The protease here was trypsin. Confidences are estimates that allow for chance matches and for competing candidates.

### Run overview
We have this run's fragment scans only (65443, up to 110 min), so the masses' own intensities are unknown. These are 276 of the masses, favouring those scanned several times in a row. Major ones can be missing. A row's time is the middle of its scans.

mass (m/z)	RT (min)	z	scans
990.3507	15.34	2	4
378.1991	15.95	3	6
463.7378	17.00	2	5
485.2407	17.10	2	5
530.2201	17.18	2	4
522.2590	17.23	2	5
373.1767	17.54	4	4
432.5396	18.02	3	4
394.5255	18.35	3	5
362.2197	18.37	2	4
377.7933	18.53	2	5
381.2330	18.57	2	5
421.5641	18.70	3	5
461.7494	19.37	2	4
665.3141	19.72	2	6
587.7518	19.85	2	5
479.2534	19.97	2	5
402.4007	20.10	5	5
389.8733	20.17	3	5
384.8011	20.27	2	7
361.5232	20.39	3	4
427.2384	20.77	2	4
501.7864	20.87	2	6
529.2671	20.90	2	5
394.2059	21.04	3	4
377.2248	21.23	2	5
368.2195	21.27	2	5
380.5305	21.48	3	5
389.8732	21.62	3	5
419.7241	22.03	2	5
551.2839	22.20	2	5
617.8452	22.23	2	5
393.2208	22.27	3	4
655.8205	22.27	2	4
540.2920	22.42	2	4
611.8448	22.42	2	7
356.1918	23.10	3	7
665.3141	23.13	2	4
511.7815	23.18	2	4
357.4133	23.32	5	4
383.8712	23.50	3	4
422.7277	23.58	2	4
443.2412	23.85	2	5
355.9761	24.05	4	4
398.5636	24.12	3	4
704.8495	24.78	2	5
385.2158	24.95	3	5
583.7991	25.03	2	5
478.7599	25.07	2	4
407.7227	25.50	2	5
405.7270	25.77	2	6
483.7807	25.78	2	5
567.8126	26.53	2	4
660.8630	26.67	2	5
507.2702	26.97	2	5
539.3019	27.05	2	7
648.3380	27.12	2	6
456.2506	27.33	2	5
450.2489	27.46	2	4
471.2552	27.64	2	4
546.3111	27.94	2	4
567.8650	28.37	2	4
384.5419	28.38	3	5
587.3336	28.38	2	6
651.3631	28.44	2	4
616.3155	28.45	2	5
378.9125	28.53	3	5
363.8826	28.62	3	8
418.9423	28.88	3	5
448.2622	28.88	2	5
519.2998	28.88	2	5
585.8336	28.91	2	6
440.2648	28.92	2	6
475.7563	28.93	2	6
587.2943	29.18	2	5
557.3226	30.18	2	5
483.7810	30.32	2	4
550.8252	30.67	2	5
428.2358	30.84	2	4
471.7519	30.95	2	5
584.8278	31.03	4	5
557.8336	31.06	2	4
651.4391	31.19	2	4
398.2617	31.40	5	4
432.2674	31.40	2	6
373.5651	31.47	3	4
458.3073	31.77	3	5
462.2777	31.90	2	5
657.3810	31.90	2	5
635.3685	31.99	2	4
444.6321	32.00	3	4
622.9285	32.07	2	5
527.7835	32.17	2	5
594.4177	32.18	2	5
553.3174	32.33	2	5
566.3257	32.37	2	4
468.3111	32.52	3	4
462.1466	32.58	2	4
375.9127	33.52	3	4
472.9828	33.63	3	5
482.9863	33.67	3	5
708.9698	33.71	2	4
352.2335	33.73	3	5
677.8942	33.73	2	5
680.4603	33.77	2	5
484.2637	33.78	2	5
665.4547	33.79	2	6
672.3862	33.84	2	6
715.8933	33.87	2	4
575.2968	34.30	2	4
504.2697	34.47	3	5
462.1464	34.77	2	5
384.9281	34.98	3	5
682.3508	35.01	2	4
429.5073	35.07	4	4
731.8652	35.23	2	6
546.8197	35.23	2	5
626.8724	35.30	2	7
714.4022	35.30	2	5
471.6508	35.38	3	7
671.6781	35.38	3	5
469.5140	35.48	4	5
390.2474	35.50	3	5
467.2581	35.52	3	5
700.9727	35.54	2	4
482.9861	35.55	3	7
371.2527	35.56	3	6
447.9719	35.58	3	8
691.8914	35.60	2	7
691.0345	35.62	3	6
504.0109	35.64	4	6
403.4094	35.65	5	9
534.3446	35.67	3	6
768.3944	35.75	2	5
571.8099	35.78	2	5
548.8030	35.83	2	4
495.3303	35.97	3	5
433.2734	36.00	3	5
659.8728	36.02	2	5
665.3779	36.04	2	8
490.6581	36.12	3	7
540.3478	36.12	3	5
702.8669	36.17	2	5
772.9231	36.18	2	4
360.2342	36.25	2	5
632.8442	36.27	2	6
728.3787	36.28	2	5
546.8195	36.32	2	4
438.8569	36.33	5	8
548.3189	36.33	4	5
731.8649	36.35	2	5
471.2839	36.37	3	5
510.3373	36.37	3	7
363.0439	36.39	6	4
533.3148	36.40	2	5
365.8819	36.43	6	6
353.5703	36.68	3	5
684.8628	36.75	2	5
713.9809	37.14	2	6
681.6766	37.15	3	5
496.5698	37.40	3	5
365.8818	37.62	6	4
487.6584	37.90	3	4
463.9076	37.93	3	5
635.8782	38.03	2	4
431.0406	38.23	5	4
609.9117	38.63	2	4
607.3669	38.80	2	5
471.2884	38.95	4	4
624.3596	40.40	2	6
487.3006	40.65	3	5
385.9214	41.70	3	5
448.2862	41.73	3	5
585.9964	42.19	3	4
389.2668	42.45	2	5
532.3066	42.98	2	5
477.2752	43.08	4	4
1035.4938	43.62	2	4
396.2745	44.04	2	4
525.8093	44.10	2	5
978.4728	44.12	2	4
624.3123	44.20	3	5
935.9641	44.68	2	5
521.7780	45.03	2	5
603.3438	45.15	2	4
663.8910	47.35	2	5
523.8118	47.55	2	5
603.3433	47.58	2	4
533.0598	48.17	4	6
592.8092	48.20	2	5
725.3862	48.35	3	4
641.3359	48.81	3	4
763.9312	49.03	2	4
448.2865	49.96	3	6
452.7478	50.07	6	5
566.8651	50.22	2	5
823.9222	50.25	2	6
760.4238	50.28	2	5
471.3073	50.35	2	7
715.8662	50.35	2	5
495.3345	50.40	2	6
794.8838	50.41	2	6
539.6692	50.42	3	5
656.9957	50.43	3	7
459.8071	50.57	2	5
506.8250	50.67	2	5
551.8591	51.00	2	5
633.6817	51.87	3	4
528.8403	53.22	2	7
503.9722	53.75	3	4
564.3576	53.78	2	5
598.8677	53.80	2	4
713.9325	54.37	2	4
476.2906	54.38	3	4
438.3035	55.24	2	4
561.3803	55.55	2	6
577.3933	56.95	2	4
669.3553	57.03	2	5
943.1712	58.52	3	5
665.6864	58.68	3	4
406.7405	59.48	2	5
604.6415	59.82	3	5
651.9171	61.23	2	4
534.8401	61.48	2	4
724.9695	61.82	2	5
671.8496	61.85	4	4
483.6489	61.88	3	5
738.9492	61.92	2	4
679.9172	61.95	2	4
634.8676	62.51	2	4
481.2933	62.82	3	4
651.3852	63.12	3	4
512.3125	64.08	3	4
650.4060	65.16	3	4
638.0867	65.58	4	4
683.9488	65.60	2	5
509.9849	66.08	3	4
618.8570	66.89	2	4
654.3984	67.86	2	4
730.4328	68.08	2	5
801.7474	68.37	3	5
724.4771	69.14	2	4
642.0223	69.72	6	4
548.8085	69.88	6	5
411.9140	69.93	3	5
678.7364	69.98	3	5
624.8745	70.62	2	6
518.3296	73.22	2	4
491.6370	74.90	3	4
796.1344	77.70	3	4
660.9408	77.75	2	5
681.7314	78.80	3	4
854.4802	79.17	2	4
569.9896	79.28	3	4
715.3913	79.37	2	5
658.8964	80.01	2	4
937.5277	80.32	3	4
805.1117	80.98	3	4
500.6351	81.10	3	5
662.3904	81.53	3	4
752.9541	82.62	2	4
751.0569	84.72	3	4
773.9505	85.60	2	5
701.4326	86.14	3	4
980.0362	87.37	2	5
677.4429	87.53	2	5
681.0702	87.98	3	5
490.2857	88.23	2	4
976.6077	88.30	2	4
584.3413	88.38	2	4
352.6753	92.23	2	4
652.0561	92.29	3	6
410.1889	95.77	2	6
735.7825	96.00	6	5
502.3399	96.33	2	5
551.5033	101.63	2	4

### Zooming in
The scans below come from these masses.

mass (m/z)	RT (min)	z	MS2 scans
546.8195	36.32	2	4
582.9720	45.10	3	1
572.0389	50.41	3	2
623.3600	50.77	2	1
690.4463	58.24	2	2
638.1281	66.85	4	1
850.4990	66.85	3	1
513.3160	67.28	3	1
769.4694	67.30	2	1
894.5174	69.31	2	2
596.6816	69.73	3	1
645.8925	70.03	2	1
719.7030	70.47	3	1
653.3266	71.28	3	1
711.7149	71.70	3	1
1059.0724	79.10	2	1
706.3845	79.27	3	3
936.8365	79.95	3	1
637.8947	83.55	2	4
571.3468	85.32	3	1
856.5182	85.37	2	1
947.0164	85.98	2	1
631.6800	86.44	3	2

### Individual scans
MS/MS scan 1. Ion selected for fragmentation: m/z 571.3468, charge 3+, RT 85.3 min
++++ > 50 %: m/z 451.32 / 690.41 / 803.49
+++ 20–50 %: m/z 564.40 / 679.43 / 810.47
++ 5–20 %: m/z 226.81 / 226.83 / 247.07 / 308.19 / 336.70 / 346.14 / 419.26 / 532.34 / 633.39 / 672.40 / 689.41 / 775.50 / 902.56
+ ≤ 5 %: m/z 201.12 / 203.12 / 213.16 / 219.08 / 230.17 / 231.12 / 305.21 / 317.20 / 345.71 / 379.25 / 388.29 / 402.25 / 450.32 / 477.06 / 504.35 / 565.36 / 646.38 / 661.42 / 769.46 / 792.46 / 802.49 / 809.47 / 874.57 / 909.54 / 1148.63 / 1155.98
Fragment assignments: 451.32 (y1), 564.40 (y2), 679.43 (y3), 810.47 (y4), 909.54 (y5), 419.26 (b1), 532.34 (b2), 633.39 (b3), 690.41 (b4), 803.49 (b5), 902.56 (b6), 1148.63 (b8), 661.42 (y3-H2O), 792.46 (y4-H2O), 672.40 (b4-H2O), 504.35 (a2), 775.50 (a5), 874.57 (a6), 203.12 (int. VM-CO), 213.16 (int. IV), 219.08 (int. MD-CO), 231.12 (int. VM), 247.07 (int. MD), 346.14 (int. VMD), 305.21 (intact tag)
Match: [+304.2071]-NITGIVMDLK[+304.2071] (firm, 99%)

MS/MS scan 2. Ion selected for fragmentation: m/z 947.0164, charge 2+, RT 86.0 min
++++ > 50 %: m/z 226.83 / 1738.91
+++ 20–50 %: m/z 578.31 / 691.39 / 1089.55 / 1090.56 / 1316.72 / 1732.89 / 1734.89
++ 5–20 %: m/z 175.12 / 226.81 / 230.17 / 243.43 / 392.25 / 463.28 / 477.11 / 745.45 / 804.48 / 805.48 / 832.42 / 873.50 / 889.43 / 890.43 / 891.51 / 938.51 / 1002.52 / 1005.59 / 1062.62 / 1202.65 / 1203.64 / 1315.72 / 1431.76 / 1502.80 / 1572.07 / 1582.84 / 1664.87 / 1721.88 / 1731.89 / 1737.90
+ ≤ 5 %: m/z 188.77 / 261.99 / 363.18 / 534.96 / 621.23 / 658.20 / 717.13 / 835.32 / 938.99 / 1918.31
Fragment assignments: 175.12 (y1), 363.18 (y3), 832.42 (y7), 889.43 (y8), 1002.52 (y9), 1089.55 (y10), 1202.65 (y11), 1315.72 (y12), 392.25 (b1), 463.28 (b2), 578.31 (b3), 691.39 (b4), 804.48 (b5), 891.51 (b6), 873.50 (b6-H2O), 938.51 (parent-NH3++), 805.48 (b5 isotope), 1090.56 (y10 isotope)
Match: [+304.2071]-SADLISIGPMLQGMR (firm, 99%)

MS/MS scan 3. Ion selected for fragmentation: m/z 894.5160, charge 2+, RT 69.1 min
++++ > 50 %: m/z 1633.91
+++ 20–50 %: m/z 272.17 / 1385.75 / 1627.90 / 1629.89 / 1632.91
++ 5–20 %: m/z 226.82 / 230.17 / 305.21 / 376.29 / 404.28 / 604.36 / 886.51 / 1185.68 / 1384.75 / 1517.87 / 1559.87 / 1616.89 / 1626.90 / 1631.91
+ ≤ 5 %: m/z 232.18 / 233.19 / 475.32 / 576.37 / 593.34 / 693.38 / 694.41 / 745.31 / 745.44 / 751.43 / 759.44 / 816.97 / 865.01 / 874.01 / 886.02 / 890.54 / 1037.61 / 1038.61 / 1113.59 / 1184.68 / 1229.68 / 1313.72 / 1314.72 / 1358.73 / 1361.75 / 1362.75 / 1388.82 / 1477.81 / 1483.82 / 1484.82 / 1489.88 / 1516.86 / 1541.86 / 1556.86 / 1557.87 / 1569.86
Fragment assignments: 272.17 (y2), 890.54 (y5), 1037.61 (y6), 1184.68 (y7), 1313.72 (y8), 1384.75 (y9), 404.28 (b1), 475.32 (b2), 604.36 (b3), 751.43 (b4), 694.41 (b7++), 1516.86 (b8), 376.29 (a1), 576.37 (a3), 305.21 (intact tag)
Match: [+304.2071]-VAEFFGK[+304.2071]EPR (firm, 99%)

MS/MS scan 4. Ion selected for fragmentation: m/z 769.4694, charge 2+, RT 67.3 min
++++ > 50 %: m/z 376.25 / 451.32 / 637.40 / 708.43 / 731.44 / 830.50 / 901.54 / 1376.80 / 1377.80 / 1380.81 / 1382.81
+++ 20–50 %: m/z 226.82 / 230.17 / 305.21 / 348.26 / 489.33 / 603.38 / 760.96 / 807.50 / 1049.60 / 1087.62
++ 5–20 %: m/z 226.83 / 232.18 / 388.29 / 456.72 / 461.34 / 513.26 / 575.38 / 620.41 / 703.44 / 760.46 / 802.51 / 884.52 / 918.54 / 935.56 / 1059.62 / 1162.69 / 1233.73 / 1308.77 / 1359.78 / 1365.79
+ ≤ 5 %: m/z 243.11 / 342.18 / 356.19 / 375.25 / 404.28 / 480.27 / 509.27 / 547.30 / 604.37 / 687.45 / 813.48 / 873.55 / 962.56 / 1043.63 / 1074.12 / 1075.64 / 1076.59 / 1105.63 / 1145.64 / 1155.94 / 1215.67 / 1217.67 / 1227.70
Fragment assignments: 451.32 (y1), 637.40 (y2), 708.43 (y3), 807.50 (y4), 935.56 (y5), 1049.60 (y6), 1162.69 (y7), 376.25 (b1), 489.33 (b2), 603.38 (b3), 731.44 (b4), 830.50 (b5), 901.54 (b6), 1087.62 (b7), 918.54 (y5-NH3), 813.48 (b5-NH3), 884.52 (b6-NH3), 348.26 (a1), 461.34 (a2), 575.38 (a3), 703.44 (a4), 802.51 (a5), 873.55 (a6), 1059.62 (a7), 760.46 (parent-H2O++), 760.96 (parent-NH3++), 243.11 (int. NQ), 342.18 (int. NQV), 356.19 (int. LNQ), 305.21 (intact tag)
Match: [+304.2071]-ALNQVAWK[+304.2071] (firm, 99%)

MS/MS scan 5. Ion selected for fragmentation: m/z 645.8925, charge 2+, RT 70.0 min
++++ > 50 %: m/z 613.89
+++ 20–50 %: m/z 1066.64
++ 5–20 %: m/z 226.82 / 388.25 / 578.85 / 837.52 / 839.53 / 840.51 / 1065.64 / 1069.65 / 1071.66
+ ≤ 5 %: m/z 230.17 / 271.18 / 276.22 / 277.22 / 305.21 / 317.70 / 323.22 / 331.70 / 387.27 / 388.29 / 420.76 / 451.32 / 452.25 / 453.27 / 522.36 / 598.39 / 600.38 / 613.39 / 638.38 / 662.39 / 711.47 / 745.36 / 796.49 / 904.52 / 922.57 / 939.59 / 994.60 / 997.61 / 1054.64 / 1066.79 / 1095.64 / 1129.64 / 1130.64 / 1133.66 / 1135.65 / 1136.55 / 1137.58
Fragment assignments: 387.27 (y3), 839.53 (y7), 452.25 (b1), 662.39 (b3), 904.52 (b5), 271.18 (y2-NH3), 598.39 (b3-CH4SO), 711.47 (b4-CH4SO), 840.51 (b5-CH4SO), 939.59 (b6-CH4SO), 613.89 (parent-CH4SO++), 305.21 (intact tag)
Match: [+304.2071]-M[+15.9949]PLIEVIR (good, 90%)

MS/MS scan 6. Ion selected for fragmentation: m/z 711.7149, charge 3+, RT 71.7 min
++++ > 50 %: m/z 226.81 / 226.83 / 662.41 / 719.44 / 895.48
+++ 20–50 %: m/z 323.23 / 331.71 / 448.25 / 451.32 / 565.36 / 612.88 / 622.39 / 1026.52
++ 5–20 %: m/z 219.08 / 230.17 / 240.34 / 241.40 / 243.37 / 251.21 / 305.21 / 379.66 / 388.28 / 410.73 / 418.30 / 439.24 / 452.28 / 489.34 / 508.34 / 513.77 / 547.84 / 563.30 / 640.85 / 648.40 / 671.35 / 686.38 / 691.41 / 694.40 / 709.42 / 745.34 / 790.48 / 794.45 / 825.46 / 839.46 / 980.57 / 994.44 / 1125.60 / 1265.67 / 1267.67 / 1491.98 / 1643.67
Fragment assignments: 451.32 (y1), 508.34 (y2), 565.36 (y3), 662.41 (y4), 331.71 (y4++), 719.44 (y5), 790.48 (y6), 452.28 (b1), 622.39 (b3), 709.42 (b4), 895.48 (b6), 1026.52 (b7), 1125.60 (b8), 691.41 (b4-H2O), 219.08 (int. M[+15.9949]A), 305.21 (intact tag)
Match: [+304.2071]-FGISEGMVM[+15.9949]AAGPGGK[+304.2071] (firm, 99%)

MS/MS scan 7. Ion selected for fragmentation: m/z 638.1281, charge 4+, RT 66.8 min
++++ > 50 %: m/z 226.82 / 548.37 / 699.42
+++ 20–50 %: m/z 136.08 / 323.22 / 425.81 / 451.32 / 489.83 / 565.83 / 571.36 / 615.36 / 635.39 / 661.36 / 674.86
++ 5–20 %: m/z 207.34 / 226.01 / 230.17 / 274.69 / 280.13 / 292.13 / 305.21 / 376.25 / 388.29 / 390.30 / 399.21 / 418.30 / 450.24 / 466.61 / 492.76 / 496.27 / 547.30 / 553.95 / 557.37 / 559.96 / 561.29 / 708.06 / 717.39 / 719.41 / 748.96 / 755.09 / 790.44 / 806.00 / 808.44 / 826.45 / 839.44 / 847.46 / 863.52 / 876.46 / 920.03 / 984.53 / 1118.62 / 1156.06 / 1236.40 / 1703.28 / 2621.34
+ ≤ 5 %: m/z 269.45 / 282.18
Fragment assignments: 451.32 (y1), 548.37 (y2), 274.69 (y2++), 418.30 (b1), 425.81 (b2++), 489.83 (b3++), 571.36 (b4++), 635.39 (b5++), 699.42 (b6++), 748.96 (b7++), 920.03 (b10++), 390.30 (a1), 292.13 (int. QY), 136.08 (imm Y), 305.21 (intact tag)
Match: [+304.2071]-IK[+304.2071]QYQQVIDNYPK[+304.2071] (firm, 99%)

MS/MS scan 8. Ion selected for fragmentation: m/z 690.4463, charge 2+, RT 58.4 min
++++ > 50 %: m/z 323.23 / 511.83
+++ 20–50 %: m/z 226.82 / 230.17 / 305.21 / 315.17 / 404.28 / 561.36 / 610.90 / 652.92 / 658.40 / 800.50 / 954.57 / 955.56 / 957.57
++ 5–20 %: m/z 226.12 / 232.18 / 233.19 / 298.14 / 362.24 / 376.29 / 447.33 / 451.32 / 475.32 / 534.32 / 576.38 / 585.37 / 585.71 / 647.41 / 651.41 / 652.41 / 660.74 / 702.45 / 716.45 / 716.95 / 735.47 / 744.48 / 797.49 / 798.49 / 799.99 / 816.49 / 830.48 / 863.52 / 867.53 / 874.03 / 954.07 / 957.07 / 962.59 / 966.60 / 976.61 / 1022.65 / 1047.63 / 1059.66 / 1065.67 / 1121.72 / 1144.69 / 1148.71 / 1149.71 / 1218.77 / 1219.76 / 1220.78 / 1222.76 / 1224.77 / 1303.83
Fragment assignments: 451.32 (y1), 735.47 (y4), 863.52 (y5), 976.61 (y6), 404.28 (b1), 816.49 (b5), 798.49 (b5-H2O), 376.29 (a1), 305.21 (intact tag)
Match: [+304.2071]-VLQNGIK[+304.2071] (fair, 80%); alternatively something unlisted (speculative, 20%)

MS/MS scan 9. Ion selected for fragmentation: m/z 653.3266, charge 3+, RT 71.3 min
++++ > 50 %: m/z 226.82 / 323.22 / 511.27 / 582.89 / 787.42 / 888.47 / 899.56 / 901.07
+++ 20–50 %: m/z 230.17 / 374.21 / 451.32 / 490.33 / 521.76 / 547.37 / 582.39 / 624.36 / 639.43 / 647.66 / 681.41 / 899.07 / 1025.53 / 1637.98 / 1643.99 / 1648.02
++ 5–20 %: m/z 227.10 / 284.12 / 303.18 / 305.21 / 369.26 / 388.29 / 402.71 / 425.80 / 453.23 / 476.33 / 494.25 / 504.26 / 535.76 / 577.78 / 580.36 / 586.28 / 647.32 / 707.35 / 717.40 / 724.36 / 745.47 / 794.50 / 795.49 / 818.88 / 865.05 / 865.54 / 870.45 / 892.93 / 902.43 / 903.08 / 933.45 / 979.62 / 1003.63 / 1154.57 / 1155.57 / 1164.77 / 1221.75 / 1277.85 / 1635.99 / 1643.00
Fragment assignments: 303.18 (y2), 374.21 (y3), 511.27 (y4), 624.36 (y5), 787.42 (y6), 888.47 (y7), 1025.53 (y8), 1154.57 (y9), 933.45 (b6), 535.76 (b7++), 586.28 (b8++), 724.36 (b10++), 494.25 (y4-NH3), 870.45 (y7-H2O), 504.26 (y8-H2O++), 647.32 (parent-H2O+++), 647.66 (parent-NH3+++), 305.21 (intact tag), 1155.57 (y9 isotope)
Match: [+304.2071]-PEGSEEHTYLHAQR (firm, 99%)

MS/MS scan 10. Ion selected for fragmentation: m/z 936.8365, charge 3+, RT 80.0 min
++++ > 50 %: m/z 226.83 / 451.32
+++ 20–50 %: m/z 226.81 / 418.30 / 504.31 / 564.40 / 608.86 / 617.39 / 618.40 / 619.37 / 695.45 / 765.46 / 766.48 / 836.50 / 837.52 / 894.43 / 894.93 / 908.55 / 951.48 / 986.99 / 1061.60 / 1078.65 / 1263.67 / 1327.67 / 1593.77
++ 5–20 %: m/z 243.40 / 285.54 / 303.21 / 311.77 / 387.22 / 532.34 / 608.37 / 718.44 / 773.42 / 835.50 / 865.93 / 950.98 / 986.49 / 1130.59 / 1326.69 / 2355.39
Fragment assignments: 451.32 (y1), 564.40 (y2), 695.45 (y3), 766.48 (y4), 837.52 (y5), 908.55 (y6), 1078.65 (y8), 608.37 (y9++), 773.42 (y12++), 418.30 (b1), 532.34 (b2), 619.37 (b3), 718.44 (b4), 1061.60 (b8), 1263.67 (b10), 1593.77 (b13), 865.93 (b14++), 894.43 (b15++), 950.98 (b16++), 986.49 (b17++), 1130.59 (b9-H2O), 894.93 (b15++ isotope), 951.48 (b16++ isotope), 986.99 (b17++ isotope)
Match: [+304.2071]-INSVGSQASDGWSHGIAAAMLK[+304.2071] (firm, 99%)

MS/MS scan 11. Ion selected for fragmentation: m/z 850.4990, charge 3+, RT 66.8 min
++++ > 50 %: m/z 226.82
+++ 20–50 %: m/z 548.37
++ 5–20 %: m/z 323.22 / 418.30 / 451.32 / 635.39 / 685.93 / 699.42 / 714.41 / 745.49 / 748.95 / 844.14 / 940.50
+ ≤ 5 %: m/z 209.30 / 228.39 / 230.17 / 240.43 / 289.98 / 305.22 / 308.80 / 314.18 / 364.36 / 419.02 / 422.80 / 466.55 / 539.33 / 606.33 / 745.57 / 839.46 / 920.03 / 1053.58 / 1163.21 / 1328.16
Same neutral mass as scan 7, at another charge and at about the same time. Recurring here: scan 7's b1, b5++, b6++, b7++, b10++, y1 and y2.
Fragment assignments: 451.32 (y1), 548.37 (y2), 940.50 (y5), 1053.58 (y6), 418.30 (b1), 635.39 (b5++), 699.42 (b6++), 748.95 (b7++), 920.03 (b10++)
Match: [+304.2071]-IK[+304.2071]QYQQVIDNYPK[+304.2071] (firm, 99%)

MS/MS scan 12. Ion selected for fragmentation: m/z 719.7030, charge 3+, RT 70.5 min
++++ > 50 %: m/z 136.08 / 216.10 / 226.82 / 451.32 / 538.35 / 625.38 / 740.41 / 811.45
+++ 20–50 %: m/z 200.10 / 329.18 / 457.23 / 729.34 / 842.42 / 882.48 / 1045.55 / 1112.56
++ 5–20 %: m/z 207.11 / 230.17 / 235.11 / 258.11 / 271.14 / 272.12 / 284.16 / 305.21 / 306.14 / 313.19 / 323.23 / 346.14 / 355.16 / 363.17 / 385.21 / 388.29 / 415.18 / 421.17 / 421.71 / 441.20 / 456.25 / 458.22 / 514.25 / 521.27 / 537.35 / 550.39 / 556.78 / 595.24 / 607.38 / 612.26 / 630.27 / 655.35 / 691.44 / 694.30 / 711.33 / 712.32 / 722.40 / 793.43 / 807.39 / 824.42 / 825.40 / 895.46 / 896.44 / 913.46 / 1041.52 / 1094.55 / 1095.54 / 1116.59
Fragment assignments: 451.32 (y1), 538.35 (y2), 625.38 (y3), 740.41 (y4), 811.45 (y5), 882.48 (y6), 1045.55 (y7), 1116.59 (y8), 216.10 (b2), 329.18 (b3), 458.22 (b4), 630.27 (b6), 729.34 (b7), 842.42 (b8), 913.46 (b9), 1041.52 (b10), 1112.56 (b11), 607.38 (y3-H2O), 722.40 (y4-H2O), 793.43 (y5-H2O), 441.20 (b4-NH3), 612.26 (b6-H2O), 711.33 (b7-H2O), 712.32 (b7-NH3), 824.42 (b8-H2O), 825.40 (b8-NH3), 895.46 (b9-H2O), 896.44 (b9-NH3), 1094.55 (b11-H2O), 200.10 (int. AQ), 207.11 (int. AY-CO), 235.11 (int. AY), 258.11 (int. AAD), 271.14 (int. AQA), 272.12 (int. GDV), 306.14 (int. AYA), 313.19 (int. LAQ), 363.17 (int. QAY), 385.21 (int. GDVL), 415.18 (int. LEGD), 421.17 (int. YAAD), 136.08 (imm Y), 305.21 (intact tag)
Match: TNLEGDVLAQAYAADSSK[+304.2071] (firm, 99%)

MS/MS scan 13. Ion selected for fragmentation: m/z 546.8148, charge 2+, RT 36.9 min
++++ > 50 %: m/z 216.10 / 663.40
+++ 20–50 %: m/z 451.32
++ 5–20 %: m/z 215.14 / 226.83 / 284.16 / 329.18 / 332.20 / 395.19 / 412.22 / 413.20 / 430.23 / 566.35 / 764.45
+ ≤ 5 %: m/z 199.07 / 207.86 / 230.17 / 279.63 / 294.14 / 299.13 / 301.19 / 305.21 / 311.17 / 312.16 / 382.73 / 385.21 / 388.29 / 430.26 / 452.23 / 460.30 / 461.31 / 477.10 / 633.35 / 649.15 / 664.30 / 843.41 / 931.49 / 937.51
Fragment assignments: 451.32 (y1), 566.35 (y2), 663.40 (y3), 764.45 (y4), 382.73 (y4++), 216.10 (b2), 329.18 (b3), 430.23 (b4), 430.26 (y5-H2O++), 199.07 (b2-NH3), 311.17 (b3-H2O), 312.16 (b3-NH3), 412.22 (b4-H2O), 413.20 (b4-NH3), 301.19 (a3), 215.14 (int. LT), 305.21 (intact tag)
Match: TNLTPDK[+304.2071] (firm, 99%)

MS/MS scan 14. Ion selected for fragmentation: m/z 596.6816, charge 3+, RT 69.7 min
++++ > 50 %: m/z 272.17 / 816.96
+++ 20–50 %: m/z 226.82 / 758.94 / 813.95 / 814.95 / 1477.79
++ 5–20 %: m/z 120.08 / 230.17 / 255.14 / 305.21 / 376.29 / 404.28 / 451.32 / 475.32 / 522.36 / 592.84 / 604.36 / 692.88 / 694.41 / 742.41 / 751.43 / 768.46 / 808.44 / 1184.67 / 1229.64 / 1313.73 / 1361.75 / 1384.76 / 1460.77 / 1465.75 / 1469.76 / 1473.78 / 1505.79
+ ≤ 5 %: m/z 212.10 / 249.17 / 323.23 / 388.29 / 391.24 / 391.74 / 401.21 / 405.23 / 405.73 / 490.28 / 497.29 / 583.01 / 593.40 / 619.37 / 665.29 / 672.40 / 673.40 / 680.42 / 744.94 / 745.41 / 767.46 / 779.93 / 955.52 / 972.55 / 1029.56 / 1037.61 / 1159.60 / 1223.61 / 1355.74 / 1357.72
Same neutral mass as scan 3, in a different charge state. Shared peaks include that scan's b3, b4, b7++, y2, y6, y7, y8 and y9.
Fragment assignments: 272.17 (y2), 401.21 (y3), 1037.61 (y6), 1184.67 (y7), 592.84 (y7++), 1313.73 (y8), 1384.76 (y9), 692.88 (y9++), 404.28 (b1), 475.32 (b2), 604.36 (b3), 751.43 (b4), 955.52 (b6), 694.41 (b7++), 758.94 (b8++), 255.14 (y2-NH3), 376.29 (a1), 619.37 (int. GK[+304.2071]E), 120.08 (imm F), 305.21 (intact tag)
Match: [+304.2071]-VAEFFGK[+304.2071]EPR (firm, 99%)

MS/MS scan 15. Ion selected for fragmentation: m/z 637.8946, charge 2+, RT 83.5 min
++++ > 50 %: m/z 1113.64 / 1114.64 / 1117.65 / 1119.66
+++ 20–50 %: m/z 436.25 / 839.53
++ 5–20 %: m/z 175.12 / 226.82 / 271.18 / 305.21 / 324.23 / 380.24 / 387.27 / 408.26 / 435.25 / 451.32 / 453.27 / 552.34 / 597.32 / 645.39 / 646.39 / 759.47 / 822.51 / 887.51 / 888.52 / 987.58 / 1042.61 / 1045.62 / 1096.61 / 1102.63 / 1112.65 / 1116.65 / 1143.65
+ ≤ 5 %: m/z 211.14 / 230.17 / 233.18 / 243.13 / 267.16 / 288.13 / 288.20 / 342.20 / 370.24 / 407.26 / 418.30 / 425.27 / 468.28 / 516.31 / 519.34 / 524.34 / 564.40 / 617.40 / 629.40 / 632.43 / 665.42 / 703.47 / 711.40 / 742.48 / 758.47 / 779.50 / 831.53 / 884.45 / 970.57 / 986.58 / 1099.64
Against scan 5, the neutral mass is about 16.00 Da lighter. Shared peaks include that scan's y3 and y7. Shifted by that mass: that scan's b1 to 436.25, b3 to 646.39, b5 to 888.52.
Fragment assignments: 175.12 (y1), 288.20 (y2), 387.27 (y3), 516.31 (y4), 629.40 (y5), 742.48 (y6), 839.53 (y7), 436.25 (b1), 646.39 (b3), 759.47 (b4), 888.52 (b5), 987.58 (b6), 271.18 (y2-NH3), 370.24 (y3-NH3), 822.51 (y7-NH3), 408.26 (a1), 324.23 (int. PLI), 342.20 (int. IEV), 453.27 (int. PLIE), 552.34 (int. PLIEV), 665.42 (int. PLIEVI), 305.21 (intact tag)
Match: [+304.2071]-MPLIEVIR (firm, 99%)

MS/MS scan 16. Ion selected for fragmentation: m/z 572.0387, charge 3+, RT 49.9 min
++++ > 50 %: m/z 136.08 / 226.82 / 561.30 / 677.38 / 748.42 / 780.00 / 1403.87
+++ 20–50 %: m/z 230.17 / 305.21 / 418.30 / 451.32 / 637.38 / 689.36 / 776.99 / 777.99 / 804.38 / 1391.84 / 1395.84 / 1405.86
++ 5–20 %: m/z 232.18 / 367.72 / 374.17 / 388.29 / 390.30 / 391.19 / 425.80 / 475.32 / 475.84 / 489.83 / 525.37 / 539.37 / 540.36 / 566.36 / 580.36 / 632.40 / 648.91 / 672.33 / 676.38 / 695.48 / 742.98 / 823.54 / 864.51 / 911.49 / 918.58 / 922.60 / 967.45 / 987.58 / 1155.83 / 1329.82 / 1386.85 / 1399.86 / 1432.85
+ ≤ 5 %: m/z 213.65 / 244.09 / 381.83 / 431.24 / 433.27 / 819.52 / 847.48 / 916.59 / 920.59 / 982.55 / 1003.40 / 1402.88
Fragment assignments: 451.32 (y1), 580.36 (y2), 637.38 (y3), 864.51 (y5), 648.91 (y6++), 418.30 (b1), 425.80 (b2++), 489.83 (b3++), 539.37 (b4++), 632.40 (b6++), 847.48 (y5-NH3), 390.30 (a1), 566.36 (parent-NH3+++), 305.21 (intact tag)
Match: [+304.2071]-LK[+304.2071]QVGEK[+304.2071] (good, 90%)

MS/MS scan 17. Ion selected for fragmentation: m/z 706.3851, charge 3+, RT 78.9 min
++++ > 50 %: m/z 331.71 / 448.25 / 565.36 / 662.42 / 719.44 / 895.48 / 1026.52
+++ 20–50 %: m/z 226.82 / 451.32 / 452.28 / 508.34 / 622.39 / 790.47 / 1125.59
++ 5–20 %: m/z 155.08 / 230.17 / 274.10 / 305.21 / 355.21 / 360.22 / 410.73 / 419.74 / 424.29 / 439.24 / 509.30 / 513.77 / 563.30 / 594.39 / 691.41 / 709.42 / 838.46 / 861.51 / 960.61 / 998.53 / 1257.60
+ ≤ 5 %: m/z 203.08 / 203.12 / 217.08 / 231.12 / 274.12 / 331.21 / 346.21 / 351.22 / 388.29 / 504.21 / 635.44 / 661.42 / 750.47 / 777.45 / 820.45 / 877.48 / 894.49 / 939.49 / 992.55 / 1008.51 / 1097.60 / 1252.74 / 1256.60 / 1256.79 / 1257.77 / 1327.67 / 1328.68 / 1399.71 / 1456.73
Relative to scan 6, the neutral mass is about 15.99 Da lighter. Shared peaks include scan 6's b8, y1, y2, y3, y4, y4++, y5 and y6.
Fragment assignments: 451.32 (y1), 508.34 (y2), 565.36 (y3), 662.42 (y4), 331.71 (y4++), 719.44 (y5), 360.22 (y5++), 790.47 (y6), 861.51 (y7), 992.55 (y8), 452.28 (b1), 509.30 (b2), 622.39 (b3), 709.42 (b4), 838.46 (b5), 895.48 (b6), 1026.52 (b7), 1125.59 (b8), 1327.67 (b10), 691.41 (b4-H2O), 820.45 (b5-H2O), 877.48 (b6-H2O), 1008.51 (b7-H2O), 424.29 (a1), 594.39 (a3), 998.53 (a7), 1097.60 (a8), 155.08 (int. GP), 203.08 (int. MA), 203.12 (int. MV-CO), 217.08 (int. SE), 231.12 (int. MV), 274.10 (int. SEG), 274.12 (int. MAA), 305.21 (intact tag), 1328.68 (b10 isotope)
Match: [+304.2071]-FGISEGMVMAAGPGGK[+304.2071] (firm, 99%)

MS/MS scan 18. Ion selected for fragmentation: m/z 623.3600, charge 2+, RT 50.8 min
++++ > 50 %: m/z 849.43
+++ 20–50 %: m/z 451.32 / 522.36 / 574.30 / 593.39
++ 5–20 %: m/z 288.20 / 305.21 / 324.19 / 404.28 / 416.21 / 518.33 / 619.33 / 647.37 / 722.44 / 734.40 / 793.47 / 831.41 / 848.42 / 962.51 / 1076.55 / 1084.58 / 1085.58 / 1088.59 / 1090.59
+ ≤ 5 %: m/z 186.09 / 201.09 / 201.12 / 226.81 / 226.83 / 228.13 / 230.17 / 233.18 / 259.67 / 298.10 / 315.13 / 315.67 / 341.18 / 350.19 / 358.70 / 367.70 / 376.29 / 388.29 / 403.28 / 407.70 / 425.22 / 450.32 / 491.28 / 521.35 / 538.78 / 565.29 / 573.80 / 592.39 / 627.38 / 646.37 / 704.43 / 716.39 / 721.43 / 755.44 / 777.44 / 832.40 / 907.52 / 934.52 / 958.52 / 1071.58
Fragment assignments: 288.20 (y2), 627.38 (y5), 755.44 (y6), 491.28 (b2), 619.33 (b3), 716.39 (b4), 958.52 (b6), 305.21 (intact tag)
Match: [+304.2071]-GEQPLELR (good, 90%)

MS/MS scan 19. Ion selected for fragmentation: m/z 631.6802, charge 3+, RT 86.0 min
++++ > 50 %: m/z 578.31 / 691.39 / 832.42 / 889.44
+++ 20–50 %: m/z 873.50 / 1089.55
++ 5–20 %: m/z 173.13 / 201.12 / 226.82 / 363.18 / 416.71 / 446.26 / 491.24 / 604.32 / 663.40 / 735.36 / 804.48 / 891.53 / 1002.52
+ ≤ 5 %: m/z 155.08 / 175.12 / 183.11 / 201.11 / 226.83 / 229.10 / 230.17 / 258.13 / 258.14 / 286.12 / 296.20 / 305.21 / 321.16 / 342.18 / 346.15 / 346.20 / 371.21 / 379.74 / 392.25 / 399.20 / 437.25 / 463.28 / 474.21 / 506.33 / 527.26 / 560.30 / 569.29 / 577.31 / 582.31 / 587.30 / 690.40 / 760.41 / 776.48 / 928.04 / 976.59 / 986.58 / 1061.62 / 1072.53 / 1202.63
The same neutral mass as scan 2, at another charge and at about the same time. Shared peaks include that scan's b5, y1, y3, y7, y8, y9, y10 and y11.
Fragment assignments: 175.12 (y1), 363.18 (y3), 491.24 (y4), 604.32 (y5), 735.36 (y6), 832.42 (y7), 416.71 (y7++), 889.44 (y8), 1002.52 (y9), 1089.55 (y10), 1202.63 (y11), 392.25 (b1), 463.28 (b2), 578.31 (b3), 691.39 (b4), 804.48 (b5), 1061.62 (b8), 346.15 (y3-NH3), 474.21 (y4-NH3), 587.30 (y5-NH3), 1072.53 (y10-NH3), 560.30 (b3-H2O), 873.50 (b6-H2O), 986.58 (b7-H2O), 663.40 (a4), 776.48 (a5), 155.08 (int. GP), 173.13 (int. IS-CO), 183.11 (int. IS-H2O), 201.11 (int. PM-CO), 201.12 (int. IS), 229.10 (int. PM), 258.14 (int. SIG), 286.12 (int. GPM), 342.18 (int. PML), 399.20 (int. IGPM), 527.26 (int. PMLQG), 305.21 (intact tag)
Match: [+304.2071]-SADLISIGPMLQGMR (firm, 99%)

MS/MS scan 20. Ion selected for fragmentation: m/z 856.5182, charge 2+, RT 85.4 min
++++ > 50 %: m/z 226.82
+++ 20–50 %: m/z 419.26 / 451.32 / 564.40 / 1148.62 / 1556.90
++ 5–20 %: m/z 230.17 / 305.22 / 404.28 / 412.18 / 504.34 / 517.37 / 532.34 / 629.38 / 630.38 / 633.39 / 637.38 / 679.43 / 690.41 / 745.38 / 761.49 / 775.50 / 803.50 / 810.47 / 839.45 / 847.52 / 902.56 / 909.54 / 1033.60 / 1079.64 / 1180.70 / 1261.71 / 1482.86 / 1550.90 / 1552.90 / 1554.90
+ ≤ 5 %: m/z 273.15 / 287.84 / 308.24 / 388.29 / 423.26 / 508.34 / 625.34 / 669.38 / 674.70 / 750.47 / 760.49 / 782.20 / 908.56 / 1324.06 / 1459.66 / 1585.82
Same neutral mass as scan 1, at another charge and at about the same time. Recurring here: scan 1's b5, b6, b8, y1, y2, y3, y4 and y5.
Fragment assignments: 451.32 (y1), 564.40 (y2), 679.43 (y3), 810.47 (y4), 909.54 (y5), 1079.64 (y7), 1180.70 (y8), 419.26 (b1), 532.34 (b2), 633.39 (b3), 690.41 (b4), 803.50 (b5), 902.56 (b6), 1033.60 (b7), 1148.62 (b8), 1261.71 (b9), 504.34 (a2), 775.50 (a5), 847.52 (parent-H2O++), 305.22 (intact tag)
Match: [+304.2071]-NITGIVMDLK[+304.2071] (firm, 99%)

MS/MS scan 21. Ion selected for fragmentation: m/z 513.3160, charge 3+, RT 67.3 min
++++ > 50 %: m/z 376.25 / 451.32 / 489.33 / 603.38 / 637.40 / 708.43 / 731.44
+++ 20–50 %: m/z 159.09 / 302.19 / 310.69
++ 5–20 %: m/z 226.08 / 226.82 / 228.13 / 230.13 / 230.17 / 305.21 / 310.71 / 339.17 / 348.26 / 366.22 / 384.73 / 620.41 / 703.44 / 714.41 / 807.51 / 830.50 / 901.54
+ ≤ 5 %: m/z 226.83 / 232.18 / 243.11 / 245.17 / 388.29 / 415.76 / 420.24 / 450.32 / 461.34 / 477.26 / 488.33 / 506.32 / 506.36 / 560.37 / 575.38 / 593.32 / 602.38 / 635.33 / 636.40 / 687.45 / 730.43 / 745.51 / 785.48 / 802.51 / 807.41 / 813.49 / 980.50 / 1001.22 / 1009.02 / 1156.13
The same neutral mass as scan 4, at another charge and at about the same time. Recurring here: that scan's b3, b4, b5, b6, y1, y2, y3 and y4.
Fragment assignments: 451.32 (y1), 637.40 (y2), 708.43 (y3), 807.51 (y4), 376.25 (b1), 489.33 (b2), 603.38 (b3), 731.44 (b4), 830.50 (b5), 901.54 (b6), 310.69 (y2-NH3++), 714.41 (b4-NH3), 348.26 (a1), 461.34 (a2), 575.38 (a3), 703.44 (a4), 802.51 (a5), 228.13 (int. LN), 243.11 (int. NQ), 159.09 (imm W), 305.21 (intact tag)
Match: [+304.2071]-ALNQVAWK[+304.2071] (firm, 99%)

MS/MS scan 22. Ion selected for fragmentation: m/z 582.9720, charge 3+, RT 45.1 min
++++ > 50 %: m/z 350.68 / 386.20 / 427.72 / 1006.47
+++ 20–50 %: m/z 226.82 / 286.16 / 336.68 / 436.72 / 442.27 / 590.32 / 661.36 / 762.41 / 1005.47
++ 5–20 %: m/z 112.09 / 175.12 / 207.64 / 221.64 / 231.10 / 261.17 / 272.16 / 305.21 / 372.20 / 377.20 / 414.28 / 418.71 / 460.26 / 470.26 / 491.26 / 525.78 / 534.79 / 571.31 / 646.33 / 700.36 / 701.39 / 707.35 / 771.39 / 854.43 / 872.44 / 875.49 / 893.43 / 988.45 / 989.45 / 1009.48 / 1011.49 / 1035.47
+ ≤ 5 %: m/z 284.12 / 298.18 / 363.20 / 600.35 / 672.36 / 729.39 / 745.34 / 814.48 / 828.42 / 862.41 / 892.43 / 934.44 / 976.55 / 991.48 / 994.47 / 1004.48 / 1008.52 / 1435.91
Fragment assignments: none made
Match: unidentified

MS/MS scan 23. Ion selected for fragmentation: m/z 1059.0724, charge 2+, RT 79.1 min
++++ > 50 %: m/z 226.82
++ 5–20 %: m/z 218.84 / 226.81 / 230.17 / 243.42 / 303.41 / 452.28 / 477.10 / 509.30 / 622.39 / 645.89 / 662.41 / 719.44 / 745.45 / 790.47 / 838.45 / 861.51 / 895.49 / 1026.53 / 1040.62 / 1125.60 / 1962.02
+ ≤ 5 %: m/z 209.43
Same neutral mass as scan 17, in a different charge state and at about the same time. Recurring here: scan 17's b3, b6, b7, b8, y4, y5, y6 and y7.
Fragment assignments: 662.41 (y4), 719.44 (y5), 790.47 (y6), 861.51 (y7), 452.28 (b1), 509.30 (b2), 622.39 (b3), 895.49 (b6), 1026.53 (b7), 1125.60 (b8)
Match: [+304.2071]-FGISEGMVMAAGPGGK[+304.2071] (firm, 99%)

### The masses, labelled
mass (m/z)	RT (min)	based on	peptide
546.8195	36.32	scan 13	TNLTPDK[+304.2071]
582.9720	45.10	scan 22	unknown
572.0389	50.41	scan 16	[+304.2071]-LK[+304.2071]QVGEK[+304.2071]
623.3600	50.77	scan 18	[+304.2071]-GEQPLELR
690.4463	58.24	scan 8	[+304.2071]-VLQNGIK[+304.2071] (uncertain)
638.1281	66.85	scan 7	[+304.2071]-IK[+304.2071]QYQQVIDNYPK[+304.2071]
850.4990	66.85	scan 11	[+304.2071]-IK[+304.2071]QYQQVIDNYPK[+304.2071]
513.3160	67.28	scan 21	[+304.2071]-ALNQVAWK[+304.2071]
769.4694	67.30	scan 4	[+304.2071]-ALNQVAWK[+304.2071]
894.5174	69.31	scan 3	[+304.2071]-VAEFFGK[+304.2071]EPR
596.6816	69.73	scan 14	[+304.2071]-VAEFFGK[+304.2071]EPR
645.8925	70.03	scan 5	[+304.2071]-M[+15.9949]PLIEVIR
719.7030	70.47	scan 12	TNLEGDVLAQAYAADSSK[+304.2071]
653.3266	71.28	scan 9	[+304.2071]-PEGSEEHTYLHAQR
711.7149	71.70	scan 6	[+304.2071]-FGISEGMVM[+15.9949]AAGPGGK[+304.2071]
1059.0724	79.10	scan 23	[+304.2071]-FGISEGMVMAAGPGGK[+304.2071]
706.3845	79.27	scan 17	[+304.2071]-FGISEGMVMAAGPGGK[+304.2071]
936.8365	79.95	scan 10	[+304.2071]-INSVGSQASDGWSHGIAAAMLK[+304.2071]
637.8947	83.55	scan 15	[+304.2071]-MPLIEVIR
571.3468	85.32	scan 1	[+304.2071]-NITGIVMDLK[+304.2071]
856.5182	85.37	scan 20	[+304.2071]-NITGIVMDLK[+304.2071]
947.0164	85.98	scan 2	[+304.2071]-SADLISIGPMLQGMR
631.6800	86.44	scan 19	[+304.2071]-SADLISIGPMLQGMR